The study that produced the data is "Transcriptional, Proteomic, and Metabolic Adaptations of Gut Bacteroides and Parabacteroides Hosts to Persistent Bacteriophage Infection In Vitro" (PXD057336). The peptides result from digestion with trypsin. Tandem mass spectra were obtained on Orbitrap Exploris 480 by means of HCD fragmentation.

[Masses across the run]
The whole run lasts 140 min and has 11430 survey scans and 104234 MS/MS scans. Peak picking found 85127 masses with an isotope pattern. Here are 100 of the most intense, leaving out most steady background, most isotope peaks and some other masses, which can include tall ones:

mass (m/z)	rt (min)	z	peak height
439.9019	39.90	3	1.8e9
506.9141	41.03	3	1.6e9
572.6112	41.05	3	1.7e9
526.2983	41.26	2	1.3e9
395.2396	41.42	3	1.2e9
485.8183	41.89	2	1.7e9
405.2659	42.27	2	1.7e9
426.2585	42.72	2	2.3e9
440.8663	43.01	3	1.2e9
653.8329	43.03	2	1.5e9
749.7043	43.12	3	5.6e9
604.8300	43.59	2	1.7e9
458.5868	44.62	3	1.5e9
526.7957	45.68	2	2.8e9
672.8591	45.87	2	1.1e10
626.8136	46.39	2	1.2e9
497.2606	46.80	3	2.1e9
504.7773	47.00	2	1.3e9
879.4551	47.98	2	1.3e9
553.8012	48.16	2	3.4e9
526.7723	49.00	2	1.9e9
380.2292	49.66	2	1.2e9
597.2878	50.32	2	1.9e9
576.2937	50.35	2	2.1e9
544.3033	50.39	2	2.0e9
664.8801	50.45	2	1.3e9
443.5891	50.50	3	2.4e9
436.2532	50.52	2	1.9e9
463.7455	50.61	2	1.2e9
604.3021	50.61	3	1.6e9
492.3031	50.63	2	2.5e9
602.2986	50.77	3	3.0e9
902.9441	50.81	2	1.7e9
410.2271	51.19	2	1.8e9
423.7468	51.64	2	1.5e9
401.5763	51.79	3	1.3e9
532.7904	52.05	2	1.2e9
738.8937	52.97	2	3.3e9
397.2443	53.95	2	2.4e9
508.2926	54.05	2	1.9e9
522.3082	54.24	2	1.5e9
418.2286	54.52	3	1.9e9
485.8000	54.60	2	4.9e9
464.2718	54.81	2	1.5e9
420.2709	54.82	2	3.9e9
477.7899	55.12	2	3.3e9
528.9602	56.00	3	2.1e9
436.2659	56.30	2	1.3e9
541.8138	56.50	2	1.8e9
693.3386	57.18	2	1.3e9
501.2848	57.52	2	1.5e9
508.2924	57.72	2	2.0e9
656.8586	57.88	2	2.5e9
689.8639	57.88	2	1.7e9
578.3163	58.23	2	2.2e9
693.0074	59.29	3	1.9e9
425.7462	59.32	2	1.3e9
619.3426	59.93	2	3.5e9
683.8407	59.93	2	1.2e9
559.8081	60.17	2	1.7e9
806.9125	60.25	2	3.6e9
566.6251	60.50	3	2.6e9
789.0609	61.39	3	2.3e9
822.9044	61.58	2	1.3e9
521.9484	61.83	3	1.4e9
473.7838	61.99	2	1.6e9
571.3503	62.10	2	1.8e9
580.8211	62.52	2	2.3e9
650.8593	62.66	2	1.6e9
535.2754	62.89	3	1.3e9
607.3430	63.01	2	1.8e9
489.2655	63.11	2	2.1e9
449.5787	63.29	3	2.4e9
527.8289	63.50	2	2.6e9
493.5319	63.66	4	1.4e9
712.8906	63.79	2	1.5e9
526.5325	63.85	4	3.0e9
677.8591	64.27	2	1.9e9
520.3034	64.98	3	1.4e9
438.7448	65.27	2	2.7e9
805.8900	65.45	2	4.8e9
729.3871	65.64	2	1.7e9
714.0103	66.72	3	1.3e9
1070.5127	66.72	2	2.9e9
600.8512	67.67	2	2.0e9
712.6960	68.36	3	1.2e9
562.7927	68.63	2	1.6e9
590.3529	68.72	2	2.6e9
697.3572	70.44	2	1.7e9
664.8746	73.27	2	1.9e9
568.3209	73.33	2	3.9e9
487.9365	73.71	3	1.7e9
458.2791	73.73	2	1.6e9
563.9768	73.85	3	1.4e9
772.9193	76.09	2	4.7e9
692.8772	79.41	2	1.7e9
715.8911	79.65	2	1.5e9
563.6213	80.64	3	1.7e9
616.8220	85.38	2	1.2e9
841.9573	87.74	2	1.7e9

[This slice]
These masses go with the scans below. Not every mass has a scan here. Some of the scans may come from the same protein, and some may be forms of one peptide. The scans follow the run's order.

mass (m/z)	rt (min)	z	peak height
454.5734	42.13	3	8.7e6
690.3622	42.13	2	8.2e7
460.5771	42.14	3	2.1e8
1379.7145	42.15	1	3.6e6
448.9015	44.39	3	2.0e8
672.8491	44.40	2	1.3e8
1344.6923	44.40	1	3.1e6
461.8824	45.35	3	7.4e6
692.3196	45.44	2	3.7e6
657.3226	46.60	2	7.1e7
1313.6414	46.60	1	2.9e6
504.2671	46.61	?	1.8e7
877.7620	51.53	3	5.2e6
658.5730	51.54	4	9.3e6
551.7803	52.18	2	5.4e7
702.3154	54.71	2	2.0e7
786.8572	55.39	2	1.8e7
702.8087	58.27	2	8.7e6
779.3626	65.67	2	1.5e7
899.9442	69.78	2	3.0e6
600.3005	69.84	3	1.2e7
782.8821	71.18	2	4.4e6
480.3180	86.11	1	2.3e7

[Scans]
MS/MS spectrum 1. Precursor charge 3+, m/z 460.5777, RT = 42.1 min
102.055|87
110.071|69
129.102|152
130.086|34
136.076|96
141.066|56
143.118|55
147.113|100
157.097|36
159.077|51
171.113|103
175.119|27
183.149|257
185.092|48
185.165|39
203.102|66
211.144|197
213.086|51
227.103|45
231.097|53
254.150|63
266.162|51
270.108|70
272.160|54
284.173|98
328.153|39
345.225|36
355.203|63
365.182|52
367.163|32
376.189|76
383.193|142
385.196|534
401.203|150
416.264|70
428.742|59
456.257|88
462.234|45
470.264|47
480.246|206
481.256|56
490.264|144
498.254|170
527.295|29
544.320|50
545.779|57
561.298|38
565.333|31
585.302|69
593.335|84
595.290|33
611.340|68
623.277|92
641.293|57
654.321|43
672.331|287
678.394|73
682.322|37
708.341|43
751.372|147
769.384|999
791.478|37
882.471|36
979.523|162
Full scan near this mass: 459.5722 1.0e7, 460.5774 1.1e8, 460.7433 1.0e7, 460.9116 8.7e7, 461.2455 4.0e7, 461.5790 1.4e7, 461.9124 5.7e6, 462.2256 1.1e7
Shortlist:
  LGTEPLPSETAHK, probability 0.99
Annotation:
102.055|87 imm. E
110.071|69 imm. H
129.102|152 y1-H2O
130.086|34 y1-NH3
136.076|96 n/a
141.066|56 int GT-H2O
143.118|55 a2
147.113|100 y1
157.097|36 int PS-CO
159.077|51 int GT
171.113|103 b2
175.119|27 n/a
183.149|257 int PL-CO
185.092|48 int PS
185.165|39 n/a
203.102|66 int TE-CO
211.144|197 int PL
213.086|51 int TE-H2O
227.103|45 int EP
231.097|53 int TE
254.150|63 b3-H2O
266.162|51 y2-H2O
270.108|70 n/a
272.160|54 b3
284.173|98 y2
328.153|39 y6-NH3++
345.225|36 n/a
355.203|63 n/a
365.182|52 n/a
367.163|32 n/a
376.189|76 y7-H2O++
383.193|142 b4-H2O
385.196|534 y7++
401.203|150 b4
416.264|70 n/a
428.742|59 n/a
456.257|88 y4
462.234|45 n/a
470.264|47 a5
480.246|206 b5-H2O
481.256|56 y9-H2O++
490.264|144 y9++
498.254|170 b5
527.295|29 n/a
544.320|50 n/a
545.779|57 y10-H2O++
561.298|38 n/a
565.333|31 n/a
585.302|69 y5
593.335|84 b6-H2O
595.290|33 n/a
611.340|68 b6
623.277|92 int PSETAH
641.293|57 n/a
654.321|43 y6-H2O
672.331|287 y6
678.394|73 n/a
682.322|37 n/a
708.341|43 n/a
751.372|147 y7-H2O
769.384|999 y7
791.478|37 n/a
882.471|36 y8
979.523|162 y9

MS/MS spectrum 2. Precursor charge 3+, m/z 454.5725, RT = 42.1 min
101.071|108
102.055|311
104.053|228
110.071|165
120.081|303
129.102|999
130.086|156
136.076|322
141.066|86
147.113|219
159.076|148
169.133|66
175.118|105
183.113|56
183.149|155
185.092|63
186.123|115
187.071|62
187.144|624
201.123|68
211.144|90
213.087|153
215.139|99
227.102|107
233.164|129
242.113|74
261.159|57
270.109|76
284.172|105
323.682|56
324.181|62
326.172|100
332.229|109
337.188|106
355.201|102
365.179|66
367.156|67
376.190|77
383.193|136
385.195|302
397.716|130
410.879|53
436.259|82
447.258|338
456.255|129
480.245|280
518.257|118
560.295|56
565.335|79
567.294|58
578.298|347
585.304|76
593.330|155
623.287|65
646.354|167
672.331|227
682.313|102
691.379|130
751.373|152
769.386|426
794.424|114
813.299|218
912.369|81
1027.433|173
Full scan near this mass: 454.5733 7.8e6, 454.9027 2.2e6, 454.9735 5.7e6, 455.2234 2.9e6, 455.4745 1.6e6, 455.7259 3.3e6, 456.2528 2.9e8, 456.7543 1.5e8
Shortlist:
  LGT(-h2o)EPLPSETAHK, probability 0.50
  LGTE(-h2o)PLPSETAHK, probability 0.35
  anything else, probability 0.15
These differ only in where the modification sits.
Annotation (best match):
101.071|108 n/a
102.055|311 imm. E
104.053|228 n/a
110.071|165 imm. H
120.081|303 n/a
129.102|999 y1-H2O
130.086|156 y1-NH3
136.076|322 n/a
141.066|86 n/a
147.113|219 y1
159.076|148 n/a
169.133|66 n/a
175.118|105 n/a
183.113|56 n/a
183.149|155 n/a
185.092|63 n/a
186.123|115 n/a
187.071|62 n/a
187.144|624 n/a
201.123|68 n/a
211.144|90 n/a
213.087|153 n/a
215.139|99 n/a
227.102|107 n/a
233.164|129 n/a
242.113|74 n/a
261.159|57 n/a
270.109|76 int GT(-h2o)E
284.172|105 y2
323.682|56 n/a
324.181|62 n/a
326.172|100 n/a
332.229|109 n/a
337.188|106 n/a
355.201|102 a4
365.179|66 b4-H2O
367.156|67 n/a
376.190|77 y7-H2O++
383.193|136 b4
385.195|302 y7++
397.716|130 n/a
410.879|53 n/a
436.259|82 n/a
447.258|338 n/a
456.255|129 y4
480.245|280 b5
518.257|118 n/a
560.295|56 n/a
565.335|79 a6
567.294|58 y5-H2O
578.298|347 n/a
585.304|76 y5
593.330|155 b6
623.287|65 n/a
646.354|167 n/a
672.331|227 y6
682.313|102 n/a
691.379|130 n/a
751.373|152 y7-H2O
769.386|426 y7
794.424|114 n/a
813.299|218 n/a
912.369|81 n/a
1027.433|173 n/a

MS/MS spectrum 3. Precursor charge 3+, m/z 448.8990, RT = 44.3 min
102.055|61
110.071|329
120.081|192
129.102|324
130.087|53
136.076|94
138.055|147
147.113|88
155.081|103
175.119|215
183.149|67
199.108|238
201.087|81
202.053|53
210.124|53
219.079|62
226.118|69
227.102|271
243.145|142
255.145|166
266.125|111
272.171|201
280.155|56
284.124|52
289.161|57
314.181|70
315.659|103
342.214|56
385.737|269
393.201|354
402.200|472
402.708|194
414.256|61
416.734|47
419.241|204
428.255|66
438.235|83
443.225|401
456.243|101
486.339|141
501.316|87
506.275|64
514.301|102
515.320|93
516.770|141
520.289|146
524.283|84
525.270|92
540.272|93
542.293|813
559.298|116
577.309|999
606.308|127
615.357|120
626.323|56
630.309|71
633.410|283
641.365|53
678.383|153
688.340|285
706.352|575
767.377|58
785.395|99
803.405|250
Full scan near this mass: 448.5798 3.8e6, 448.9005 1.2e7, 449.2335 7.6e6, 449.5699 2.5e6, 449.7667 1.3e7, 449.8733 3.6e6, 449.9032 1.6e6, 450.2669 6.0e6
Shortlist:
  NKAEVPEGTFPR, probability 0.90
Annotation:
102.055|61 imm. E
110.071|329 n/a
120.081|192 imm. F
129.102|324 n/a
130.087|53 n/a
136.076|94 n/a
138.055|147 n/a
147.113|88 n/a
155.081|103 n/a
175.119|215 y1
183.149|67 n/a
199.108|238 int PE-CO
201.087|81 int AE
202.053|53 n/a
210.124|53 y3++
219.079|62 n/a
226.118|69 b2-NH3
227.102|271 int PE
243.145|142 b2
255.145|166 y2-NH3
266.125|111 n/a
272.171|201 y2
280.155|56 y5-H2O++
284.124|52 int PEG
289.161|57 y5++
314.181|70 b3
315.659|103 n/a
342.214|56 n/a
385.737|269 n/a
393.201|354 y7-H2O++
402.200|472 n/a
402.708|194 n/a
414.256|61 n/a
416.734|47 n/a
419.241|204 y3
428.255|66 n/a
438.235|83 n/a
443.225|401 b4
456.243|101 n/a
486.339|141 n/a
501.316|87 n/a
506.275|64 n/a
514.301|102 a5
515.320|93 n/a
516.770|141 n/a
520.289|146 y4
524.283|84 b5-H2O
525.270|92 b5-NH3
540.272|93 n/a
542.293|813 b5
559.298|116 y5-H2O
577.309|999 y5
606.308|127 n/a
615.357|120 n/a
626.323|56 n/a
630.309|71 n/a
633.410|283 n/a
641.365|53 n/a
678.383|153 n/a
688.340|285 y6-H2O
706.352|575 y6
767.377|58 n/a
785.395|99 y7-H2O
803.405|250 y7
Likely interfering peptide: GAHHLNVNVLNR [z=3] - b3 266.125, y4 501.316, y5 615.357, b6 630.309

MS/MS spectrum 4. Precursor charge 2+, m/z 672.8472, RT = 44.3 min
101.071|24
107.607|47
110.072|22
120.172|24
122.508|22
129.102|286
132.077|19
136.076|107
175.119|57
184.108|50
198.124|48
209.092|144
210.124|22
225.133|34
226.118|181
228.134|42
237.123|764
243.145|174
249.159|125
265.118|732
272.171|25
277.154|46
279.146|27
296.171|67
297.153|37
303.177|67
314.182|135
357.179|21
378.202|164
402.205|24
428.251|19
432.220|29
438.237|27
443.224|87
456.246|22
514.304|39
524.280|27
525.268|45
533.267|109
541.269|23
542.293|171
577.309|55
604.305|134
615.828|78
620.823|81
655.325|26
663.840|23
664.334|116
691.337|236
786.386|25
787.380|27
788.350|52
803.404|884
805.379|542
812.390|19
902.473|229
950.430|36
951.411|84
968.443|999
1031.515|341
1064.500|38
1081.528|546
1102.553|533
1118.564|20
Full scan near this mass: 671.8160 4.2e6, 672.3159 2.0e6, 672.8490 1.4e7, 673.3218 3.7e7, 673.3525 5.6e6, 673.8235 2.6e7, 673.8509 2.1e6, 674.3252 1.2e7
The same neutral mass as scan 3, at another charge and at about the same time. Shared peaks include that scan's b2, b3, b4, b5, y1, y2, y5 and y7.
Shortlist:
  NKAEVPEGTFPR, probability 0.99
Annotation:
101.071|24 n/a
107.607|47 n/a
110.072|22 n/a
120.172|24 n/a
122.508|22 n/a
129.102|286 n/a
132.077|19 n/a
136.076|107 n/a
175.119|57 y1
184.108|50 n/a
198.124|48 n/a
209.092|144 n/a
210.124|22 n/a
225.133|34 b2-H2O
226.118|181 b2-NH3
228.134|42 n/a
237.123|764 n/a
243.145|174 b2
249.159|125 n/a
265.118|732 n/a
272.171|25 y2
277.154|46 n/a
279.146|27 n/a
296.171|67 b3-H2O
297.153|37 b3-NH3
303.177|67 n/a
314.182|135 b3
357.179|21 n/a
378.202|164 n/a
402.205|24 y7++
428.251|19 int KAEV
432.220|29 n/a
438.237|27 n/a
443.224|87 b4
456.246|22 n/a
514.304|39 n/a
524.280|27 b5-H2O
525.268|45 b5-NH3
533.267|109 n/a
541.269|23 n/a
542.293|171 b5
577.309|55 y5
604.305|134 n/a
615.828|78 y11++
620.823|81 n/a
655.325|26 n/a
663.840|23 precursor-H2O++
664.334|116 precursor-NH3++
691.337|236 n/a
786.386|25 n/a
787.380|27 n/a
788.350|52 n/a
803.404|884 y7
805.379|542 n/a
812.390|19 n/a
902.473|229 y8
950.430|36 n/a
951.411|84 n/a
968.443|999 n/a
1031.515|341 y9
1064.500|38 n/a
1081.528|546 n/a
1102.553|533 y10
1118.564|20 n/a
Likely interfering peptide: TYIYNSATEQR [z=2] - b2 265.118, y2 303.177, b3 378.202, y3 432.220, y4 533.267, b4 541.269, y5 604.305, y6 691.337, y7 805.379, y8 968.443, y9 1081.528

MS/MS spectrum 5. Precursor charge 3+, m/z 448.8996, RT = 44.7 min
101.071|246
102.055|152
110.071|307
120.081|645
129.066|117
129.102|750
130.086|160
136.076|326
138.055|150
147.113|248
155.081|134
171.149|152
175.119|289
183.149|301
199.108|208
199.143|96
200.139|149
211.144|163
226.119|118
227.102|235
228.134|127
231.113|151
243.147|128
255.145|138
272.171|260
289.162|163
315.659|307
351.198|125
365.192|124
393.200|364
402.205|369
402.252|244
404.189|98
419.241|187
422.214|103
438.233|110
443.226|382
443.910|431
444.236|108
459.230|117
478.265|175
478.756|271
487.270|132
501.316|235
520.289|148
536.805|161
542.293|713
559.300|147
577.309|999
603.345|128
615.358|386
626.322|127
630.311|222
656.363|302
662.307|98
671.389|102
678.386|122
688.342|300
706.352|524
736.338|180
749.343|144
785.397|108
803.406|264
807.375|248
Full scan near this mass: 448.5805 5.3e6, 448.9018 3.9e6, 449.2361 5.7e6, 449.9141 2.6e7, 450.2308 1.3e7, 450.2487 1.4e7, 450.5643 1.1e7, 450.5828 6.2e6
The same precursor as scan 3 and at about the same time. The peaks in common include that scan's b5, y1, y2, y3, y4, y5, y6 and y7.
Shortlist:
  NKAEVPEGTFPR, probability 0.90
Annotation:
101.071|246 n/a
102.055|152 imm. E
110.071|307 n/a
120.081|645 imm. F
129.066|117 n/a
129.102|750 n/a
130.086|160 n/a
136.076|326 n/a
138.055|150 n/a
147.113|248 n/a
155.081|134 n/a
171.149|152 n/a
175.119|289 y1
183.149|301 n/a
199.108|208 int PE-CO
199.143|96 n/a
200.139|149 int KA
211.144|163 n/a
226.119|118 b2-NH3
227.102|235 int PE
228.134|127 n/a
231.113|151 n/a
243.147|128 b2
255.145|138 y2-NH3
272.171|260 y2
289.162|163 n/a
315.659|307 n/a
351.198|125 n/a
365.192|124 n/a
393.200|364 y7-H2O++
402.205|369 y7++
402.252|244 n/a
404.189|98 n/a
419.241|187 y3
422.214|103 n/a
438.233|110 n/a
443.226|382 b4
443.910|431 n/a
444.236|108 n/a
459.230|117 n/a
478.265|175 n/a
478.756|271 n/a
487.270|132 n/a
501.316|235 n/a
520.289|148 y4
536.805|161 n/a
542.293|713 b5
559.300|147 y5-H2O
577.309|999 y5
603.345|128 n/a
615.358|386 n/a
626.322|127 n/a
630.311|222 n/a
656.363|302 n/a
662.307|98 n/a
671.389|102 n/a
678.386|122 n/a
688.342|300 y6-H2O
706.352|524 y6
736.338|180 n/a
749.343|144 n/a
785.397|108 y7-H2O
803.406|264 y7
807.375|248 n/a

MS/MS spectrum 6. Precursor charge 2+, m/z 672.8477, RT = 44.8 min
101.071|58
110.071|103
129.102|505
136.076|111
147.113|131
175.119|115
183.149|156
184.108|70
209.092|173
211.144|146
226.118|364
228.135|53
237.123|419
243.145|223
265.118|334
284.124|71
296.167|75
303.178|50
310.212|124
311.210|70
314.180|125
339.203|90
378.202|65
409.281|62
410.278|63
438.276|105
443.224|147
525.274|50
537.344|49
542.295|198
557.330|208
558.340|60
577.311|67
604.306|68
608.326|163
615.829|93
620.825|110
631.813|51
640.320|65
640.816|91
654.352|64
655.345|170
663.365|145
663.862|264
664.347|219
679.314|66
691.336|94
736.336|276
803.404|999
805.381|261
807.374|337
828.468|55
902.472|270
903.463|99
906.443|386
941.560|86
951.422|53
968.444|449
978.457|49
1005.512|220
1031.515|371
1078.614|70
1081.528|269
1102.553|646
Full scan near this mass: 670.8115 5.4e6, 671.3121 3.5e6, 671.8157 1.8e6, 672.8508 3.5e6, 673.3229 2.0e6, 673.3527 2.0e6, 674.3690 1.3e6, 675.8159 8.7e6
The same precursor as scan 4. Recurring here: that scan's b5, y1, y5, y7, y8, y9, y10 and y11++.
Shortlist:
  NKAEVPEGTFPR, probability 0.99
Annotation:
101.071|58 n/a
110.071|103 n/a
129.102|505 n/a
136.076|111 n/a
147.113|131 n/a
175.119|115 y1
183.149|156 n/a
184.108|70 n/a
209.092|173 n/a
211.144|146 n/a
226.118|364 b2-NH3
228.135|53 n/a
237.123|419 n/a
243.145|223 b2
265.118|334 n/a
284.124|71 int PEG
296.167|75 n/a
303.178|50 n/a
310.212|124 n/a
311.210|70 n/a
314.180|125 b3
339.203|90 n/a
378.202|65 n/a
409.281|62 n/a
410.278|63 n/a
438.276|105 n/a
443.224|147 b4
525.274|50 n/a
537.344|49 n/a
542.295|198 b5
557.330|208 n/a
558.340|60 n/a
577.311|67 y5
604.306|68 n/a
608.326|163 n/a
615.829|93 y11++
620.825|110 n/a
631.813|51 n/a
640.320|65 n/a
640.816|91 n/a
654.352|64 n/a
655.345|170 n/a
663.365|145 n/a
663.862|264 n/a
664.347|219 n/a
679.314|66 n/a
691.336|94 n/a
736.336|276 n/a
803.404|999 y7
805.381|261 n/a
807.374|337 n/a
828.468|55 n/a
902.472|270 y8
903.463|99 n/a
906.443|386 n/a
941.560|86 n/a
951.422|53 n/a
968.444|449 n/a
978.457|49 n/a
1005.512|220 n/a
1031.515|371 y9
1078.614|70 n/a
1081.528|269 n/a
1102.553|646 y10
Likely interfering peptide: TYIYNSATEQR [z=2] - b2 265.118, y2 303.178, b3 378.202, y5 604.306, y6 691.336, y7 805.381, y8 968.444, y9 1081.528

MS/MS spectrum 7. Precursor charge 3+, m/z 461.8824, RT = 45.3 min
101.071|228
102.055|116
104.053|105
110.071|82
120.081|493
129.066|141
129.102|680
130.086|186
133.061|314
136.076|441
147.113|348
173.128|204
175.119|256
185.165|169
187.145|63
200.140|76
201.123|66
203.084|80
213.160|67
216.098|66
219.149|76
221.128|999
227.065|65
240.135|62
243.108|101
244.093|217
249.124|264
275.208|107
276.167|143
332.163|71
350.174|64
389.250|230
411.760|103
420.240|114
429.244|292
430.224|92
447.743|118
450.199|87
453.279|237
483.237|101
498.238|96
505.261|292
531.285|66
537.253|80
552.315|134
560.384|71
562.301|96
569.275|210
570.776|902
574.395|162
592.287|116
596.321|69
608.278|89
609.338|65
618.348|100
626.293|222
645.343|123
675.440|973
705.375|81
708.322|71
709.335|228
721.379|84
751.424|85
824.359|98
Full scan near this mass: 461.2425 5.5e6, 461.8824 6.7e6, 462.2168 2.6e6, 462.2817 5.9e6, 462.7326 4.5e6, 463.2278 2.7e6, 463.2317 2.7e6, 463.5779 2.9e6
Shortlist:
  DQMDRDAYLTR, probability 0.99
Annotation:
101.071|228 imm. Q
102.055|116 n/a
104.053|105 imm. M
110.071|82 n/a
120.081|493 n/a
129.066|141 n/a
129.102|680 n/a
130.086|186 n/a
133.061|314 n/a
136.076|441 imm. Y
147.113|348 n/a
173.128|204 n/a
175.119|256 y1
185.165|169 n/a
187.145|63 n/a
200.140|76 n/a
201.123|66 n/a
203.084|80 n/a
213.160|67 n/a
216.098|66 a2
219.149|76 n/a
221.128|999 n/a
227.065|65 b2-NH3
240.135|62 n/a
243.108|101 n/a
244.093|217 b2
249.124|264 n/a
275.208|107 n/a
276.167|143 y2
332.163|71 n/a
350.174|64 n/a
389.250|230 y3
411.760|103 n/a
420.240|114 n/a
429.244|292 n/a
430.224|92 n/a
447.743|118 y7++
450.199|87 n/a
453.279|237 n/a
483.237|101 n/a
498.238|96 n/a
505.261|292 y8++
531.285|66 n/a
537.253|80 n/a
552.315|134 y4
560.384|71 n/a
562.301|96 n/a
569.275|210 n/a
570.776|902 y9++
574.395|162 n/a
592.287|116 n/a
596.321|69 n/a
608.278|89 n/a
609.338|65 n/a
618.348|100 n/a
626.293|222 y10-NH3++
645.343|123 n/a
675.440|973 n/a
705.375|81 n/a
708.322|71 n/a
709.335|228 n/a
721.379|84 n/a
751.424|85 n/a
824.359|98 n/a

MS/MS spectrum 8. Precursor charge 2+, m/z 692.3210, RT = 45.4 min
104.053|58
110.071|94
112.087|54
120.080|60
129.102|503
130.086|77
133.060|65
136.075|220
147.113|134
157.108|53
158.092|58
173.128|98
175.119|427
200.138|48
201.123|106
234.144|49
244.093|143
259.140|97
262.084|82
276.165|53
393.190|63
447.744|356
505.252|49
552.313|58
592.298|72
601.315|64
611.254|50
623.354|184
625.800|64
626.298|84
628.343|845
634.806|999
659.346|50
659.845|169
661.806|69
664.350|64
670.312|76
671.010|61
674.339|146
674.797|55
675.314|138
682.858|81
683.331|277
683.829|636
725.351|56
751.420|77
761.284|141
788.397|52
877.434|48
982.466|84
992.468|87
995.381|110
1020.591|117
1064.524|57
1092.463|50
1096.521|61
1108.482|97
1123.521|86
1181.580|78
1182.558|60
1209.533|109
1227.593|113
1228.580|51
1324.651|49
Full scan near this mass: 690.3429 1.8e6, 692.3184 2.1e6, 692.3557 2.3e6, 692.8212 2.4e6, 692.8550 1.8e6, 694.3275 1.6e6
The same neutral mass as scan 7, at another charge and at about the same time. Shared peaks include scan 7's b2, y1, y2, y4, y7++ and y8++.
Shortlist:
  DQMDRDAYLTR, probability 0.99
Annotation:
104.053|58 imm. M
110.071|94 n/a
112.087|54 imm. R-NH3
120.080|60 n/a
129.102|503 n/a
130.086|77 n/a
133.060|65 n/a
136.075|220 imm. Y
147.113|134 n/a
157.108|53 y1-H2O
158.092|58 y1-NH3
173.128|98 n/a
175.119|427 y1
200.138|48 n/a
201.123|106 n/a
234.144|49 n/a
244.093|143 b2
259.140|97 y2-NH3
262.084|82 n/a
276.165|53 y2
393.190|63 n/a
447.744|356 y7++
505.252|49 y8++
552.313|58 y4
592.298|72 n/a
601.315|64 n/a
611.254|50 n/a
623.354|184 y5
625.800|64 y10-H2O++
626.298|84 y10-NH3++
628.343|845 n/a
634.806|999 y10++
659.346|50 n/a
659.845|169 n/a
661.806|69 n/a
664.350|64 n/a
670.312|76 n/a
671.010|61 n/a
674.339|146 n/a
674.797|55 n/a
675.314|138 n/a
682.858|81 n/a
683.331|277 n/a
683.829|636 n/a
725.351|56 n/a
751.420|77 n/a
761.284|141 b6
788.397|52 n/a
877.434|48 n/a
982.466|84 n/a
992.468|87 y8-NH3
995.381|110 b8
1020.591|117 n/a
1064.524|57 n/a
1092.463|50 n/a
1096.521|61 n/a
1108.482|97 b9
1123.521|86 y9-NH3
1181.580|78 n/a
1182.558|60 n/a
1209.533|109 b10
1227.593|113 n/a
1228.580|51 n/a
1324.651|49 n/a

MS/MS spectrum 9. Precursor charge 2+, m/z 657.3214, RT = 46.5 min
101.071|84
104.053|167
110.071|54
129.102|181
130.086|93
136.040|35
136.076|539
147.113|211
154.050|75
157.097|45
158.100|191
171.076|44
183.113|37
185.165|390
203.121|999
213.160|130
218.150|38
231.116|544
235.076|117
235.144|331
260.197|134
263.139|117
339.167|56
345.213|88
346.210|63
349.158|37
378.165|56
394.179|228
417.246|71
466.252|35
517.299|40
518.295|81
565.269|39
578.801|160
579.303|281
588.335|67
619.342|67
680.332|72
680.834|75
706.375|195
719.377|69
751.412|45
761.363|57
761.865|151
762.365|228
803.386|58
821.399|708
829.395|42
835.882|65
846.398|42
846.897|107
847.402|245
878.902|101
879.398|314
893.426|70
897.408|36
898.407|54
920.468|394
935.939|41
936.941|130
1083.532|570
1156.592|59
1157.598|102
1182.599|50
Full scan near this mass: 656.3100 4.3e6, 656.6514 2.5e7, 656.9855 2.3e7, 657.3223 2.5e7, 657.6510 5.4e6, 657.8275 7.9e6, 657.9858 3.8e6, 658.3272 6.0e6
Shortlist:
  MVYVDSTTAQAK, probability 0.99
Annotation:
101.071|84 imm. Q
104.053|167 imm. M
110.071|54 n/a
129.102|181 y1-H2O
130.086|93 y1-NH3
136.040|35 n/a
136.076|539 imm. Y
147.113|211 y1
154.050|75 n/a
157.097|45 n/a
158.100|191 n/a
171.076|44 n/a
183.113|37 n/a
185.165|390 n/a
203.121|999 a2
213.160|130 n/a
218.150|38 y2
231.116|544 b2
235.076|117 n/a
235.144|331 int VY-CO
260.197|134 n/a
263.139|117 int VY
339.167|56 n/a
345.213|88 n/a
346.210|63 y3
349.158|37 n/a
378.165|56 int YVD
394.179|228 b3
417.246|71 y4
466.252|35 n/a
517.299|40 n/a
518.295|81 y5
565.269|39 n/a
578.801|160 n/a
579.303|281 n/a
588.335|67 n/a
619.342|67 y6
680.332|72 n/a
680.834|75 n/a
706.375|195 y7
719.377|69 n/a
751.412|45 n/a
761.363|57 n/a
761.865|151 n/a
762.365|228 n/a
803.386|58 y8-H2O
821.399|708 y8
829.395|42 n/a
835.882|65 n/a
846.398|42 n/a
846.897|107 n/a
847.402|245 n/a
878.902|101 n/a
879.398|314 b8-H2O
893.426|70 n/a
897.408|36 b8
898.407|54 n/a
920.468|394 y9
935.939|41 n/a
936.941|130 n/a
1083.532|570 y10
1156.592|59 n/a
1157.598|102 n/a
1182.599|50 y11

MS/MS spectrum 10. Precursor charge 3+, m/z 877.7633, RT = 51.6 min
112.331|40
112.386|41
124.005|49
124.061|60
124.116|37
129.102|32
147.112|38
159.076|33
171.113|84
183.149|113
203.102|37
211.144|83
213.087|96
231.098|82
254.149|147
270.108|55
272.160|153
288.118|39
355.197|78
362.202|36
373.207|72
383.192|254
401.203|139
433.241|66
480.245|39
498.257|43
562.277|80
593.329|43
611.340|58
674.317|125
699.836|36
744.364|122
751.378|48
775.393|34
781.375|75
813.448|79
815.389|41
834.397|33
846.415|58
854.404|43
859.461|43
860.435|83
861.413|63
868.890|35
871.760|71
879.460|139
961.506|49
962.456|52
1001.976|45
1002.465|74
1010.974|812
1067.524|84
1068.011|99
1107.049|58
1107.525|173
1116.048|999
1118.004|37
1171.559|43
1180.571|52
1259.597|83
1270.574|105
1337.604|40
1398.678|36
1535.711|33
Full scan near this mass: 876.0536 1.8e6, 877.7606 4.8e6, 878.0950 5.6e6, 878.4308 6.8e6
Relative to scan 1, this peptide measures about 1251.56 Da heavier. Shared peaks include scan 1's b2, b3, b4, b5, b6 and y1. Moved by the same mass, divided by the ion's charge: that scan's y2 to 1535.711 (y13 here), y7++ to 1010.974 (y18++ here), y9++ to 1116.048 (y20++ here).
Shortlist:
  LGTEPLPSETAHKYSNMNVEANTK, probability 0.99
Annotation:
112.331|40 n/a
112.386|41 n/a
124.005|49 n/a
124.061|60 n/a
124.116|37 n/a
129.102|32 y1-H2O
147.112|38 y1
159.076|33 int GT
171.113|84 b2
183.149|113 int PL-CO
203.102|37 int TE-CO
211.144|83 int PL
213.087|96 int TE-H2O
231.098|82 int TE
254.149|147 b3-H2O
270.108|55 int GTE-H2O
272.160|153 b3
288.118|39 int GTE
355.197|78 n/a
362.202|36 y3
373.207|72 a4
383.192|254 b4-H2O
401.203|139 b4
433.241|66 y4
480.245|39 b5-H2O
498.257|43 b5
562.277|80 y5
593.329|43 b6-H2O
611.340|58 b6
674.317|125 n/a
699.836|36 y12++
744.364|122 n/a
751.378|48 n/a
775.393|34 y7
781.375|75 n/a
813.448|79 n/a
815.389|41 n/a
834.397|33 n/a
846.415|58 n/a
854.404|43 y15++
859.461|43 n/a
860.435|83 n/a
861.413|63 n/a
868.890|35 n/a
871.760|71 precursor-H2O+++
879.460|139 n/a
961.506|49 n/a
962.456|52 y17++
1001.976|45 y18-H2O++
1002.465|74 y9-H2O
1010.974|812 y18++
1067.524|84 y19++
1068.011|99 n/a
1107.049|58 y20-H2O++
1107.525|173 y10
1116.048|999 y20++
1118.004|37 n/a
1171.559|43 y21-H2O++
1180.571|52 y21++
1259.597|83 y23++
1270.574|105 y11
1337.604|40 n/a
1398.678|36 y12
1535.711|33 y13

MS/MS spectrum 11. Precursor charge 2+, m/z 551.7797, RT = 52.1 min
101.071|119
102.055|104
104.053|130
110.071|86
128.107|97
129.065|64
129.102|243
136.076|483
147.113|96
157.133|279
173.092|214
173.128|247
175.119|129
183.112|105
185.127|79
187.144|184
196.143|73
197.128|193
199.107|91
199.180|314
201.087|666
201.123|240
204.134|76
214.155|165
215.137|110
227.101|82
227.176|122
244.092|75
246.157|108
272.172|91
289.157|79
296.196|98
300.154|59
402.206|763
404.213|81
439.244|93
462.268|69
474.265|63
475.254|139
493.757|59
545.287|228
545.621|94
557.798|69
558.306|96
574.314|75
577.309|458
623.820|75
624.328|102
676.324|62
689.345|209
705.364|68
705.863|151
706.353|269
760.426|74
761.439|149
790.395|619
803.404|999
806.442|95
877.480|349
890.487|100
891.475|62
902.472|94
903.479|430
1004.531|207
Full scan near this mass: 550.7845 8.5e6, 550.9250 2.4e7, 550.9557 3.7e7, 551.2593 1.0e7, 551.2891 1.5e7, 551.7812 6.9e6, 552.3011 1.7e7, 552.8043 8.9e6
Against scan 3, this peptide measures about 242.13 Da lighter. Recurring here: that scan's y1, y2, y5, y5++, y6 and y7.
Shortlist:
  AEVPEGTFPR, probability 0.99
Annotation:
101.071|119 n/a
102.055|104 imm. E
104.053|130 n/a
110.071|86 n/a
128.107|97 n/a
129.065|64 n/a
129.102|243 n/a
136.076|483 n/a
147.113|96 n/a
157.133|279 n/a
173.092|214 a2
173.128|247 n/a
175.119|129 y1
183.112|105 n/a
185.127|79 n/a
187.144|184 n/a
196.143|73 n/a
197.128|193 n/a
199.107|91 n/a
199.180|314 n/a
201.087|666 b2
201.123|240 n/a
204.134|76 n/a
214.155|165 n/a
215.137|110 n/a
227.101|82 n/a
227.176|122 n/a
244.092|75 n/a
246.157|108 n/a
272.172|91 y2
289.157|79 y5++
296.196|98 n/a
300.154|59 b3
402.206|763 y7++
404.213|81 n/a
439.244|93 n/a
462.268|69 n/a
474.265|63 n/a
475.254|139 n/a
493.757|59 n/a
545.287|228 n/a
545.621|94 n/a
557.798|69 n/a
558.306|96 n/a
574.314|75 n/a
577.309|458 y5
623.820|75 n/a
624.328|102 n/a
676.324|62 n/a
689.345|209 n/a
705.364|68 n/a
705.863|151 n/a
706.353|269 y6
760.426|74 n/a
761.439|149 n/a
790.395|619 n/a
803.404|999 y7
806.442|95 n/a
877.480|349 n/a
890.487|100 n/a
891.475|62 n/a
902.472|94 y8
903.479|430 n/a
1004.531|207 n/a
Likely interfering peptide: VTITDVAAEGK [z=2] - y1 147.113, b2 201.123, y2 204.134, y4 404.213, y5 475.254, y7 689.345, y8 790.395, y9 903.479, y10 1004.531

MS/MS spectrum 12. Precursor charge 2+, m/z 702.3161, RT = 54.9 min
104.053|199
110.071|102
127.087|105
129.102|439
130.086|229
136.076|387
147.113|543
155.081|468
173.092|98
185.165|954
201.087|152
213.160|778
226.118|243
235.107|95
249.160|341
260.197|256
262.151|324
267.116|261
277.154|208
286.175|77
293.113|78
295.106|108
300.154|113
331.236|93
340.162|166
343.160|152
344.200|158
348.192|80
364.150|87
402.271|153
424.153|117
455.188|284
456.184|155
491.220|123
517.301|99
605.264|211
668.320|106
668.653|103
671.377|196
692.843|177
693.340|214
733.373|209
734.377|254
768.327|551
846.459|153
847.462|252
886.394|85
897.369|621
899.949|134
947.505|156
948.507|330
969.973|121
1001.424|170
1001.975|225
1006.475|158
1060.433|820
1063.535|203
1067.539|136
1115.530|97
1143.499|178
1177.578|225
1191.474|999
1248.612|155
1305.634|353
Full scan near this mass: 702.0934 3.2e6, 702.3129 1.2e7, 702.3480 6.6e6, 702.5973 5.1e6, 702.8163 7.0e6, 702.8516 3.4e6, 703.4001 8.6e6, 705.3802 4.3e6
Shortlist:
  VIMYEYNGGDSR, probability 0.99
Annotation:
104.053|199 imm. M
110.071|102 n/a
127.087|105 n/a
129.102|439 n/a
130.086|229 n/a
136.076|387 imm. Y
147.113|543 n/a
155.081|468 n/a
173.092|98 n/a
185.165|954 a2
201.087|152 n/a
213.160|778 b2
226.118|243 n/a
235.107|95 n/a
249.160|341 n/a
260.197|256 n/a
262.151|324 y2
267.116|261 n/a
277.154|208 n/a
286.175|77 n/a
293.113|78 n/a
295.106|108 n/a
300.154|113 n/a
331.236|93 n/a
340.162|166 n/a
343.160|152 n/a
344.200|158 b3
348.192|80 n/a
364.150|87 n/a
402.271|153 n/a
424.153|117 int MYE
455.188|284 n/a
456.184|155 n/a
491.220|123 y5
517.301|99 n/a
605.264|211 y6
668.320|106 n/a
668.653|103 n/a
671.377|196 n/a
692.843|177 n/a
693.340|214 n/a
733.373|209 n/a
734.377|254 n/a
768.327|551 y7
846.459|153 n/a
847.462|252 n/a
886.394|85 n/a
897.369|621 y8
899.949|134 n/a
947.505|156 n/a
948.507|330 n/a
969.973|121 n/a
1001.424|170 n/a
1001.975|225 n/a
1006.475|158 n/a
1060.433|820 y9
1063.535|203 n/a
1067.539|136 n/a
1115.530|97 n/a
1143.499|178 n/a
1177.578|225 n/a
1191.474|999 y10
1248.612|155 n/a
1305.634|353 n/a

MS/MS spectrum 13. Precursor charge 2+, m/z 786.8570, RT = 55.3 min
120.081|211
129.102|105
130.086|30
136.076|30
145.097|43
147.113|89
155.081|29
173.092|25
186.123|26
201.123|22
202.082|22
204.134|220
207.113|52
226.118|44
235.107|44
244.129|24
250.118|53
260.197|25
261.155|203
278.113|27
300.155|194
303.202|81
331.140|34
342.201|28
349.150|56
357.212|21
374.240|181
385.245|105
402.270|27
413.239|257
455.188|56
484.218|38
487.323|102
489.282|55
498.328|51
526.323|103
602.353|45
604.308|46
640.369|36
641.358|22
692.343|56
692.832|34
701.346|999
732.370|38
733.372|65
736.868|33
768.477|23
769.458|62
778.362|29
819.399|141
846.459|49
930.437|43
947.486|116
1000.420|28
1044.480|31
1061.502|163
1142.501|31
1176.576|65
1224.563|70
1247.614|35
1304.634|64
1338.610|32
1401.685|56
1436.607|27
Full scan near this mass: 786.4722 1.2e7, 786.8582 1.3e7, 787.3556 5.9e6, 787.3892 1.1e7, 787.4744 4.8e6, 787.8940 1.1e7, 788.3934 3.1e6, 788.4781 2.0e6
Shortlist:
  FSNYNQSQDWVGK, probability 0.99
Annotation:
120.081|211 imm. F
129.102|105 y1-H2O
130.086|30 y1-NH3
136.076|30 imm. Y
145.097|43 n/a
147.113|89 y1
155.081|29 n/a
173.092|25 n/a
186.123|26 y2-H2O
201.123|22 n/a
202.082|22 n/a
204.134|220 y2
207.113|52 a2
226.118|44 n/a
235.107|44 b2
244.129|24 n/a
250.118|53 n/a
260.197|25 n/a
261.155|203 n/a
278.113|27 n/a
300.155|194 n/a
303.202|81 y3
331.140|34 b3-H2O
342.201|28 n/a
349.150|56 b3
357.212|21 n/a
374.240|181 n/a
385.245|105 n/a
402.270|27 n/a
413.239|257 n/a
455.188|56 n/a
484.218|38 n/a
487.323|102 n/a
489.282|55 y4
498.328|51 n/a
526.323|103 n/a
602.353|45 n/a
604.308|46 y5
640.369|36 n/a
641.358|22 n/a
692.343|56 n/a
692.832|34 n/a
701.346|999 n/a
732.370|38 y6
733.372|65 n/a
736.868|33 n/a
768.477|23 n/a
769.458|62 n/a
778.362|29 n/a
819.399|141 y7
846.459|49 n/a
930.437|43 y8-NH3
947.486|116 n/a
1000.420|28 n/a
1044.480|31 y9-NH3
1061.502|163 y9
1142.501|31 n/a
1176.576|65 n/a
1224.563|70 y10
1247.614|35 n/a
1304.634|64 n/a
1338.610|32 y11
1401.685|56 n/a
1436.607|27 n/a

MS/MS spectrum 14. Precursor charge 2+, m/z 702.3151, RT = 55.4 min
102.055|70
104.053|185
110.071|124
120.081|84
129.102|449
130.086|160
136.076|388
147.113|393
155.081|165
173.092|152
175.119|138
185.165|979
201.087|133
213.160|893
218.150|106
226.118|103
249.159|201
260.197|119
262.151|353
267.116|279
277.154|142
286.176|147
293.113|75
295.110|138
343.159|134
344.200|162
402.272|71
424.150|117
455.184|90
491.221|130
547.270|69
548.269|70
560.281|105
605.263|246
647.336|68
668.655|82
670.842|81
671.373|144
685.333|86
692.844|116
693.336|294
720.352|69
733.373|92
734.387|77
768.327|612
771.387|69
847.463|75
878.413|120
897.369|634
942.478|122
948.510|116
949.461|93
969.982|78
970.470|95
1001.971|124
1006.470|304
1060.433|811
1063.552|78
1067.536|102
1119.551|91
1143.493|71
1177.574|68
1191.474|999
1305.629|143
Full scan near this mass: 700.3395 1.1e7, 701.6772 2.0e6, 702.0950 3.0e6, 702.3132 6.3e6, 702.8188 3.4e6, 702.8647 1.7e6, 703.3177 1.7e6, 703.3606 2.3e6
The same precursor as scan 12 and at about the same time. The peaks in common include that scan's b3, y2, y5, y6, y7, y8, y9 and y10.
Shortlist:
  VIMYEYNGGDSR, probability 0.99
Annotation:
102.055|70 imm. E
104.053|185 imm. M
110.071|124 n/a
120.081|84 n/a
129.102|449 n/a
130.086|160 n/a
136.076|388 imm. Y
147.113|393 n/a
155.081|165 n/a
173.092|152 n/a
175.119|138 y1
185.165|979 a2
201.087|133 n/a
213.160|893 b2
218.150|106 n/a
226.118|103 n/a
249.159|201 n/a
260.197|119 n/a
262.151|353 y2
267.116|279 int MY-CO
277.154|142 n/a
286.176|147 n/a
293.113|75 int YE
295.110|138 int MY
343.159|134 n/a
344.200|162 b3
402.272|71 n/a
424.150|117 int MYE
455.184|90 n/a
491.221|130 y5
547.270|69 n/a
548.269|70 n/a
560.281|105 n/a
605.263|246 y6
647.336|68 n/a
668.655|82 n/a
670.842|81 n/a
671.373|144 n/a
685.333|86 n/a
692.844|116 n/a
693.336|294 n/a
720.352|69 n/a
733.373|92 n/a
734.387|77 n/a
768.327|612 y7
771.387|69 n/a
847.463|75 n/a
878.413|120 n/a
897.369|634 y8
942.478|122 n/a
948.510|116 n/a
949.461|93 n/a
969.982|78 n/a
970.470|95 n/a
1001.971|124 n/a
1006.470|304 n/a
1060.433|811 y9
1063.552|78 n/a
1067.536|102 n/a
1119.551|91 n/a
1143.493|71 n/a
1177.574|68 n/a
1191.474|999 y10
1305.629|143 n/a

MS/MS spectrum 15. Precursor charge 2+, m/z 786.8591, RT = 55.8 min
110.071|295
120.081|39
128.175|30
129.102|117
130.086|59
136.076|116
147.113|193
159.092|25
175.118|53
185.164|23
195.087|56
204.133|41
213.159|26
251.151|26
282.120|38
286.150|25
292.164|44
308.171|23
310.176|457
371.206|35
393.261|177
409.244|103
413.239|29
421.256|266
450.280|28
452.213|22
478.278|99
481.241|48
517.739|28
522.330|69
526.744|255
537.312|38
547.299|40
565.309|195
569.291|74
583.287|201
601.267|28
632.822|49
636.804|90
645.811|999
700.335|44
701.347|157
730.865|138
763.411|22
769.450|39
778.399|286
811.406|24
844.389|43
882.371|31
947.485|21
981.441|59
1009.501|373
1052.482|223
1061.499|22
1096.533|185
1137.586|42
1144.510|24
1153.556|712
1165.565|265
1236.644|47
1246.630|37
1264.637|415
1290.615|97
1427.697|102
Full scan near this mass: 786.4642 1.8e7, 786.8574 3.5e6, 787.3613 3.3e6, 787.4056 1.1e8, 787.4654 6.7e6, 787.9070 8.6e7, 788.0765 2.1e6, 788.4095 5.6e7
Same precursor as scan 13 and at about the same time. Shared peaks include scan 13's y1, y2 and y9.
Shortlist:
  FSNYNQSQDWVGK, probability 0.90
Annotation:
110.071|295 n/a
120.081|39 imm. F
128.175|30 n/a
129.102|117 y1-H2O
130.086|59 y1-NH3
136.076|116 imm. Y
147.113|193 y1
159.092|25 imm. W
175.118|53 n/a
185.164|23 n/a
195.087|56 n/a
204.133|41 y2
213.159|26 n/a
251.151|26 n/a
282.120|38 n/a
286.150|25 n/a
292.164|44 n/a
308.171|23 n/a
310.176|457 n/a
371.206|35 n/a
393.261|177 n/a
409.244|103 n/a
413.239|29 n/a
421.256|266 n/a
450.280|28 n/a
452.213|22 n/a
478.278|99 n/a
481.241|48 n/a
517.739|28 n/a
522.330|69 n/a
526.744|255 n/a
537.312|38 n/a
547.299|40 n/a
565.309|195 n/a
569.291|74 n/a
583.287|201 n/a
601.267|28 n/a
632.822|49 n/a
636.804|90 n/a
645.811|999 n/a
700.335|44 n/a
701.347|157 n/a
730.865|138 n/a
763.411|22 n/a
769.450|39 n/a
778.399|286 n/a
811.406|24 n/a
844.389|43 n/a
882.371|31 n/a
947.485|21 n/a
981.441|59 n/a
1009.501|373 n/a
1052.482|223 n/a
1061.499|22 y9
1096.533|185 n/a
1137.586|42 n/a
1144.510|24 n/a
1153.556|712 n/a
1165.565|265 n/a
1236.644|47 n/a
1246.630|37 n/a
1264.637|415 n/a
1290.615|97 n/a
1427.697|102 n/a
Likely interfering peptide: LGIHGSPTC(cam)ELVYK [z=2] - y2 310.176, y3 409.244, b4 421.256, b5 478.278, y4 522.330, b6 565.309, b8 763.411, y6 811.406, y8 1009.501, b10 1052.482, y9 1096.533, y10 1153.556, b11 1165.565, b12 1264.637, y11 1290.615, b13 1427.697

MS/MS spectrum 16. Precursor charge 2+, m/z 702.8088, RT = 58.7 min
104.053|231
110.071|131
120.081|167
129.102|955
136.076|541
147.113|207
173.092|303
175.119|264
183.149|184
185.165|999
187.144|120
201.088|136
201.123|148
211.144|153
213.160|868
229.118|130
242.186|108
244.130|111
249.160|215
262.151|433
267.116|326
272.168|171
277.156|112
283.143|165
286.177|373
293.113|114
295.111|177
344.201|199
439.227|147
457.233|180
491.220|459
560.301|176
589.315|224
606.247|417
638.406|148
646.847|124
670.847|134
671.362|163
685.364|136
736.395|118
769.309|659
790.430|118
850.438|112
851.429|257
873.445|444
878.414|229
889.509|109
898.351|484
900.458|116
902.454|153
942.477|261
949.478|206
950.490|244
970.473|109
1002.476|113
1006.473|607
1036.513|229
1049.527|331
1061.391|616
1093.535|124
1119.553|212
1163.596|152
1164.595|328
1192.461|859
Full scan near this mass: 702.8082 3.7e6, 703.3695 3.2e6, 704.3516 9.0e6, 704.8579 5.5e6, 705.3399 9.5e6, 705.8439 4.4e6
Compared with scan 12, the neutral mass is about 0.99 Da heavier. Recurring here: that scan's b2, b3, y2 and y5. Shifted by that mass: that scan's y6 to 606.247, y7 to 769.309, y8 to 898.351, y10 to 1192.461.
Shortlist:
  VIMYEYN(deam)GGDSR, probability 0.99
Annotation:
104.053|231 imm. M
110.071|131 n/a
120.081|167 n/a
129.102|955 n/a
136.076|541 imm. Y
147.113|207 n/a
173.092|303 n/a
175.119|264 y1
183.149|184 n/a
185.165|999 a2
187.144|120 n/a
201.088|136 n/a
201.123|148 n/a
211.144|153 n/a
213.160|868 b2
229.118|130 n/a
242.186|108 n/a
244.130|111 n/a
249.160|215 n/a
262.151|433 y2
267.116|326 n/a
272.168|171 n/a
277.156|112 n/a
283.143|165 n/a
286.177|373 n/a
293.113|114 n/a
295.111|177 y6-NH3++
344.201|199 b3
439.227|147 n/a
457.233|180 n/a
491.220|459 y5
560.301|176 n/a
589.315|224 n/a
606.247|417 y6
638.406|148 n/a
646.847|124 n/a
670.847|134 n/a
671.362|163 n/a
685.364|136 n/a
736.395|118 n/a
769.309|659 y7
790.430|118 n/a
850.438|112 n/a
851.429|257 n/a
873.445|444 n/a
878.414|229 n/a
889.509|109 n/a
898.351|484 y8
900.458|116 n/a
902.454|153 n/a
942.477|261 n/a
949.478|206 n/a
950.490|244 n/a
970.473|109 n/a
1002.476|113 n/a
1006.473|607 n/a
1036.513|229 n/a
1049.527|331 n/a
1061.391|616 n/a
1093.535|124 n/a
1119.553|212 n/a
1163.596|152 n/a
1164.595|328 n/a
1192.461|859 y10

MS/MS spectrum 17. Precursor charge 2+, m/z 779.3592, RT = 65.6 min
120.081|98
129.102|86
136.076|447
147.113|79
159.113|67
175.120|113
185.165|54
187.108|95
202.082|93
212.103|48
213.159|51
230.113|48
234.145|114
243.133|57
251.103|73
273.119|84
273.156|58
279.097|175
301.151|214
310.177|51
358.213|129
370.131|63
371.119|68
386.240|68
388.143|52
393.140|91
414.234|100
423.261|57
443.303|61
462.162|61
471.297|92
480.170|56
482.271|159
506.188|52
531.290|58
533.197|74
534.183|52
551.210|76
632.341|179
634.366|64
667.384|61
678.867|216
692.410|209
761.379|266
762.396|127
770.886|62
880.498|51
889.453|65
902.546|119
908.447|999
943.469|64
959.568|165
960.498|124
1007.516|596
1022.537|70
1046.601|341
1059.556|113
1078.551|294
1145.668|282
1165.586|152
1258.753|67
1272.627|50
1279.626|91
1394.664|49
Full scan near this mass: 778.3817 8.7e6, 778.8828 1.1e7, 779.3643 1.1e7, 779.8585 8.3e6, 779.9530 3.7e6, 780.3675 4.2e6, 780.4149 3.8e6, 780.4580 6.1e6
Shortlist:
  YDNSAVFETNLER, probability 0.99
Annotation:
120.081|98 imm. F
129.102|86 n/a
136.076|447 imm. Y
147.113|79 n/a
159.113|67 n/a
175.120|113 y1
185.165|54 n/a
187.108|95 n/a
202.082|93 int NS
212.103|48 n/a
213.159|51 n/a
230.113|48 n/a
234.145|114 n/a
243.133|57 int LE
251.103|73 a2
273.119|84 int NSA
273.156|58 n/a
279.097|175 b2
301.151|214 n/a
310.177|51 n/a
358.213|129 n/a
370.131|63 n/a
371.119|68 n/a
386.240|68 n/a
388.143|52 int DNSA
393.140|91 b3
414.234|100 n/a
423.261|57 n/a
443.303|61 n/a
462.162|61 b4-H2O
471.297|92 n/a
480.170|56 b4
482.271|159 n/a
506.188|52 n/a
531.290|58 y4
533.197|74 b5-H2O
534.183|52 b5-NH3
551.210|76 b5
632.341|179 y5
634.366|64 n/a
667.384|61 n/a
678.867|216 n/a
692.410|209 n/a
761.379|266 y6
762.396|127 n/a
770.886|62 n/a
880.498|51 n/a
889.453|65 n/a
902.546|119 n/a
908.447|999 y7
943.469|64 n/a
959.568|165 n/a
960.498|124 n/a
1007.516|596 y8
1022.537|70 n/a
1046.601|341 n/a
1059.556|113 n/a
1078.551|294 y9
1145.668|282 n/a
1165.586|152 y10
1258.753|67 n/a
1272.627|50 n/a
1279.626|91 y11
1394.664|49 y12
Likely interfering peptide: ATGAIVSGPIPLPTHK [z=2] - y1 147.113, b3 230.113, b4 301.151, b5 414.234, y4 482.271, y6 692.410, y8 902.546, y9 959.568, y10 1046.601, y11 1145.668, y12 1258.753

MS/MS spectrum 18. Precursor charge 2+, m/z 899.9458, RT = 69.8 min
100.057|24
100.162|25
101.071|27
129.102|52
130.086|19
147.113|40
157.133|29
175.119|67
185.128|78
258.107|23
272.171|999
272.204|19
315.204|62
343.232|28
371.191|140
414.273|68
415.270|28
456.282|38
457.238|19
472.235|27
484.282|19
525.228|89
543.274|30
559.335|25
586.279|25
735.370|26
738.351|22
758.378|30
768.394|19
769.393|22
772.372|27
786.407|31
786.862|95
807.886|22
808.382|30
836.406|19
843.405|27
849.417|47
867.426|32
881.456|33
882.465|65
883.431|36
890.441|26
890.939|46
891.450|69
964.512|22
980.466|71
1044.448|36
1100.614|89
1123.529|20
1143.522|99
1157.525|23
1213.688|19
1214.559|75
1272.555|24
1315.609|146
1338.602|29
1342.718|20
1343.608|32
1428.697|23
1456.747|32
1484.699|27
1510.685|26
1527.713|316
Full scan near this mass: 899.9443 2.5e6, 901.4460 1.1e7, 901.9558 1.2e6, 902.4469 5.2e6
Shortlist:
  IAADITAYMNGYKDPR, probability 0.99
Annotation:
100.057|24 n/a
100.162|25 n/a
101.071|27 n/a
129.102|52 n/a
130.086|19 n/a
147.113|40 n/a
157.133|29 a2
175.119|67 y1
185.128|78 b2
258.107|23 int AAD
272.171|999 y2
272.204|19 n/a
315.204|62 n/a
343.232|28 n/a
371.191|140 b4
414.273|68 n/a
415.270|28 n/a
456.282|38 a5
457.238|19 n/a
472.235|27 n/a
484.282|19 b5
525.228|89 n/a
543.274|30 n/a
559.335|25 n/a
586.279|25 n/a
735.370|26 y6
738.351|22 n/a
758.378|30 n/a
768.394|19 n/a
769.393|22 n/a
772.372|27 y13++
786.407|31 n/a
786.862|95 n/a
807.886|22 y14++
808.382|30 y14++ M+1
836.406|19 n/a
843.405|27 y15++
849.417|47 y7
867.426|32 n/a
881.456|33 n/a
882.465|65 n/a
883.431|36 n/a
890.441|26 n/a
890.939|46 precursor-H2O++
891.450|69 n/a
964.512|22 n/a
980.466|71 y8
1044.448|36 n/a
1100.614|89 n/a
1123.529|20 n/a
1143.522|99 y9
1157.525|23 n/a
1213.688|19 n/a
1214.559|75 y10
1272.555|24 n/a
1315.609|146 y11
1338.602|29 n/a
1342.718|20 n/a
1343.608|32 n/a
1428.697|23 y12
1456.747|32 n/a
1484.699|27 n/a
1510.685|26 b14-NH3
1527.713|316 b14

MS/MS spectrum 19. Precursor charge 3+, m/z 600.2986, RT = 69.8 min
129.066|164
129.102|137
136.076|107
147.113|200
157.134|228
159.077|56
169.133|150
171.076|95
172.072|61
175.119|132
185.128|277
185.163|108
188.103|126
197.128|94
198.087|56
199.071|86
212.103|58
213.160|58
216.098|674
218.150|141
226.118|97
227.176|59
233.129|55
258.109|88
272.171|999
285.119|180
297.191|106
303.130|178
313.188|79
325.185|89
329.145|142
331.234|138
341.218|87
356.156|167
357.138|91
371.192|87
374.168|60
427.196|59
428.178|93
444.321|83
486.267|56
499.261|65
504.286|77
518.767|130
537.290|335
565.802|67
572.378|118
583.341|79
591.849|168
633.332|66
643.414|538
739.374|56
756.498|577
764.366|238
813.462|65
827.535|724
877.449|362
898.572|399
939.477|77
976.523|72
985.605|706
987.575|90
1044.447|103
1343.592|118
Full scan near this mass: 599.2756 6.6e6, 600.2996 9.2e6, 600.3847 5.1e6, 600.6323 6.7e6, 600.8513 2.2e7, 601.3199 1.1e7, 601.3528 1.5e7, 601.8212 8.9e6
Same neutral mass as scan 18, in a different charge state and at about the same time. The peaks in common include scan 18's b2, b4, y1 and y2.
Shortlist:
  IAADITAYMNGYKDPR, probability 0.90
Annotation:
129.066|164 n/a
129.102|137 n/a
136.076|107 imm. Y
147.113|200 n/a
157.134|228 a2
159.077|56 n/a
169.133|150 n/a
171.076|95 n/a
172.072|61 n/a
175.119|132 y1
185.128|277 b2
185.163|108 n/a
188.103|126 n/a
197.128|94 n/a
198.087|56 n/a
199.071|86 n/a
212.103|58 n/a
213.160|58 n/a
216.098|674 n/a
218.150|141 n/a
226.118|97 n/a
227.176|59 n/a
233.129|55 n/a
258.109|88 n/a
272.171|999 y2
285.119|180 n/a
297.191|106 n/a
303.130|178 n/a
313.188|79 n/a
325.185|89 n/a
329.145|142 n/a
331.234|138 n/a
341.218|87 n/a
356.156|167 n/a
357.138|91 n/a
371.192|87 b4
374.168|60 n/a
427.196|59 n/a
428.178|93 n/a
444.321|83 n/a
486.267|56 n/a
499.261|65 n/a
504.286|77 n/a
518.767|130 n/a
537.290|335 n/a
565.802|67 n/a
572.378|118 n/a
583.341|79 n/a
591.849|168 n/a
633.332|66 n/a
643.414|538 n/a
739.374|56 n/a
756.498|577 n/a
764.366|238 b14++
813.462|65 n/a
827.535|724 n/a
877.449|362 n/a
898.572|399 n/a
939.477|77 n/a
976.523|72 n/a
985.605|706 n/a
987.575|90 n/a
1044.447|103 n/a
1343.592|118 n/a
Likely interfering peptide: TNSAALAQILAK [z=2] - y1 147.113, b2 216.098, y2 218.150, b3 303.130, y3 331.234, b4 374.168, y4 444.321, y5 572.378, y6 643.414, y7 756.498, y8 827.535, y9 898.572, y10 985.605

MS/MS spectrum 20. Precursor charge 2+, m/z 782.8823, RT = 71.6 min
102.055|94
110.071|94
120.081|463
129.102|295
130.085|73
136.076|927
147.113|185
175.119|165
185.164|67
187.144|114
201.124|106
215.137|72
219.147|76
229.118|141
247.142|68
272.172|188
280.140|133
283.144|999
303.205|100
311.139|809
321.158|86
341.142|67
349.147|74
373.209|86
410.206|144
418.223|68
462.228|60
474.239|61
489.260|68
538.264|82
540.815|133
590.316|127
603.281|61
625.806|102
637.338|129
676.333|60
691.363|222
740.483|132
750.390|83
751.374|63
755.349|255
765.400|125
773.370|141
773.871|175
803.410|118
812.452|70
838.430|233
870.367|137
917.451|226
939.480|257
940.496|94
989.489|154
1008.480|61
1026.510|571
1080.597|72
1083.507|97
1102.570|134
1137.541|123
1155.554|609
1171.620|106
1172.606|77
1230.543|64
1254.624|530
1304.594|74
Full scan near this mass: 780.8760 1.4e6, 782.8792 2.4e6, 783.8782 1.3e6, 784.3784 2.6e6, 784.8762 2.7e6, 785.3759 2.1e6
Shortlist:
  YFVESTFTTADGVK, probability 0.99
Annotation:
102.055|94 imm. E
110.071|94 n/a
120.081|463 imm. F
129.102|295 y1-H2O
130.085|73 y1-NH3
136.076|927 imm. Y
147.113|185 y1
175.119|165 n/a
185.164|67 n/a
187.144|114 n/a
201.124|106 int VE-CO
215.137|72 n/a
219.147|76 int FV-CO
229.118|141 int VE
247.142|68 int FV
272.172|188 n/a
280.140|133 n/a
283.144|999 a2
303.205|100 y3
311.139|809 b2
321.158|86 n/a
341.142|67 n/a
349.147|74 n/a
373.209|86 n/a
410.206|144 b3
418.223|68 n/a
462.228|60 n/a
474.239|61 n/a
489.260|68 n/a
538.264|82 n/a
540.815|133 n/a
590.316|127 y6
603.281|61 n/a
625.806|102 n/a
637.338|129 n/a
676.333|60 n/a
691.363|222 y7
740.483|132 n/a
750.390|83 n/a
751.374|63 n/a
755.349|255 n/a
765.400|125 n/a
773.370|141 n/a
773.871|175 precursor-H2O++
803.410|118 n/a
812.452|70 n/a
838.430|233 y8
870.367|137 n/a
917.451|226 n/a
939.480|257 y9
940.496|94 n/a
989.489|154 n/a
1008.480|61 n/a
1026.510|571 y10
1080.597|72 n/a
1083.507|97 n/a
1102.570|134 n/a
1137.541|123 y11-H2O
1155.554|609 y11
1171.620|106 n/a
1172.606|77 n/a
1230.543|64 n/a
1254.624|530 y12
1304.594|74 n/a

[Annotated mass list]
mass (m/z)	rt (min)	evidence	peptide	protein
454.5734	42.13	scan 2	LGT(-h2o)EPLPSETAHK (site uncertain)	SusD/RagB family nutrient-binding outer membrane lipoprotein (A0A4Q5HCT8)
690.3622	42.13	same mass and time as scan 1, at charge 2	LGTEPLPSETAHK	SusD/RagB family nutrient-binding outer membrane lipoprotein (A0A4Q5HCT8)
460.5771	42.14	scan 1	LGTEPLPSETAHK	SusD/RagB family nutrient-binding outer membrane lipoprotein (A0A4Q5HCT8)
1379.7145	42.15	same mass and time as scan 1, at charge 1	LGTEPLPSETAHK	SusD/RagB family nutrient-binding outer membrane lipoprotein (A0A4Q5HCT8)
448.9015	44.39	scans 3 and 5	NKAEVPEGTFPR	SusD/RagB family nutrient-binding outer membrane lipoprotein (A0A4Q5HCT8)
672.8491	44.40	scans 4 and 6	NKAEVPEGTFPR	SusD/RagB family nutrient-binding outer membrane lipoprotein (A0A4Q5HCT8)
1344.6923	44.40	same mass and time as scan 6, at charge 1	NKAEVPEGTFPR	SusD/RagB family nutrient-binding outer membrane lipoprotein (A0A4Q5HCT8)
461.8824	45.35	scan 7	DQMDRDAYLTR	SusD/RagB family nutrient-binding outer membrane lipoprotein (A0A4Q5HCT8)
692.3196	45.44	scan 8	DQMDRDAYLTR	SusD/RagB family nutrient-binding outer membrane lipoprotein (A0A4Q5HCT8)
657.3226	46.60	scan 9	MVYVDSTTAQAK	SusD/RagB family nutrient-binding outer membrane lipoprotein (A0A4Q5HCT8)
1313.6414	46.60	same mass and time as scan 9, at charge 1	MVYVDSTTAQAK	SusD/RagB family nutrient-binding outer membrane lipoprotein (A0A4Q5HCT8)
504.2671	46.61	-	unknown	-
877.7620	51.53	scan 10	LGTEPLPSETAHKYSNMNVEANTK	SusD/RagB family nutrient-binding outer membrane lipoprotein (A0A4Q5HCT8)
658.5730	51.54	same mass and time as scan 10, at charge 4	LGTEPLPSETAHKYSNMNVEANTK	SusD/RagB family nutrient-binding outer membrane lipoprotein (A0A4Q5HCT8)
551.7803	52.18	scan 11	AEVPEGTFPR	SusD/RagB family nutrient-binding outer membrane lipoprotein (A0A4Q5HCT8)
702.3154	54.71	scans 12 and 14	VIMYEYNGGDSR	SusD/RagB family nutrient-binding outer membrane lipoprotein (A0A4Q5HCT8)
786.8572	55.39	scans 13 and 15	FSNYNQSQDWVGK	SusD/RagB family nutrient-binding outer membrane lipoprotein (A0A4Q5HCT8)
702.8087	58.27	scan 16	VIMYEYN(deam)GGDSR	SusD/RagB family nutrient-binding outer membrane lipoprotein (A0A4Q5HCT8)
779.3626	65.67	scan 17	YDNSAVFETNLER	SusD/RagB family nutrient-binding outer membrane lipoprotein (A0A4Q5HCT8)
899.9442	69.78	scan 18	IAADITAYMNGYKDPR	SusD/RagB family nutrient-binding outer membrane lipoprotein (A0A4Q5HCT8)
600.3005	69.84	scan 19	IAADITAYMNGYKDPR	SusD/RagB family nutrient-binding outer membrane lipoprotein (A0A4Q5HCT8)
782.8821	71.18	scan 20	YFVESTFTTADGVK	SusD/RagB family nutrient-binding outer membrane lipoprotein (A0A4Q5HCT8)
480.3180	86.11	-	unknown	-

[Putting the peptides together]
- Scans 1, 2, 3, 4, 5, 6, 7, 8, 9, 10, 11, 12, 13, 14, 15, 16, 17, 18, 19 and 20: 11 peptides of SusD/RagB family nutrient-binding outer membrane lipoprotein (EAJ06_12535, A0A4Q5HCT8, Bacteroides intestinalis). These scans cover residues 39-49, 93-105, 226-237, 268-295, 299-312, 320-343, 424-436 and 472-483 of its 525 residues.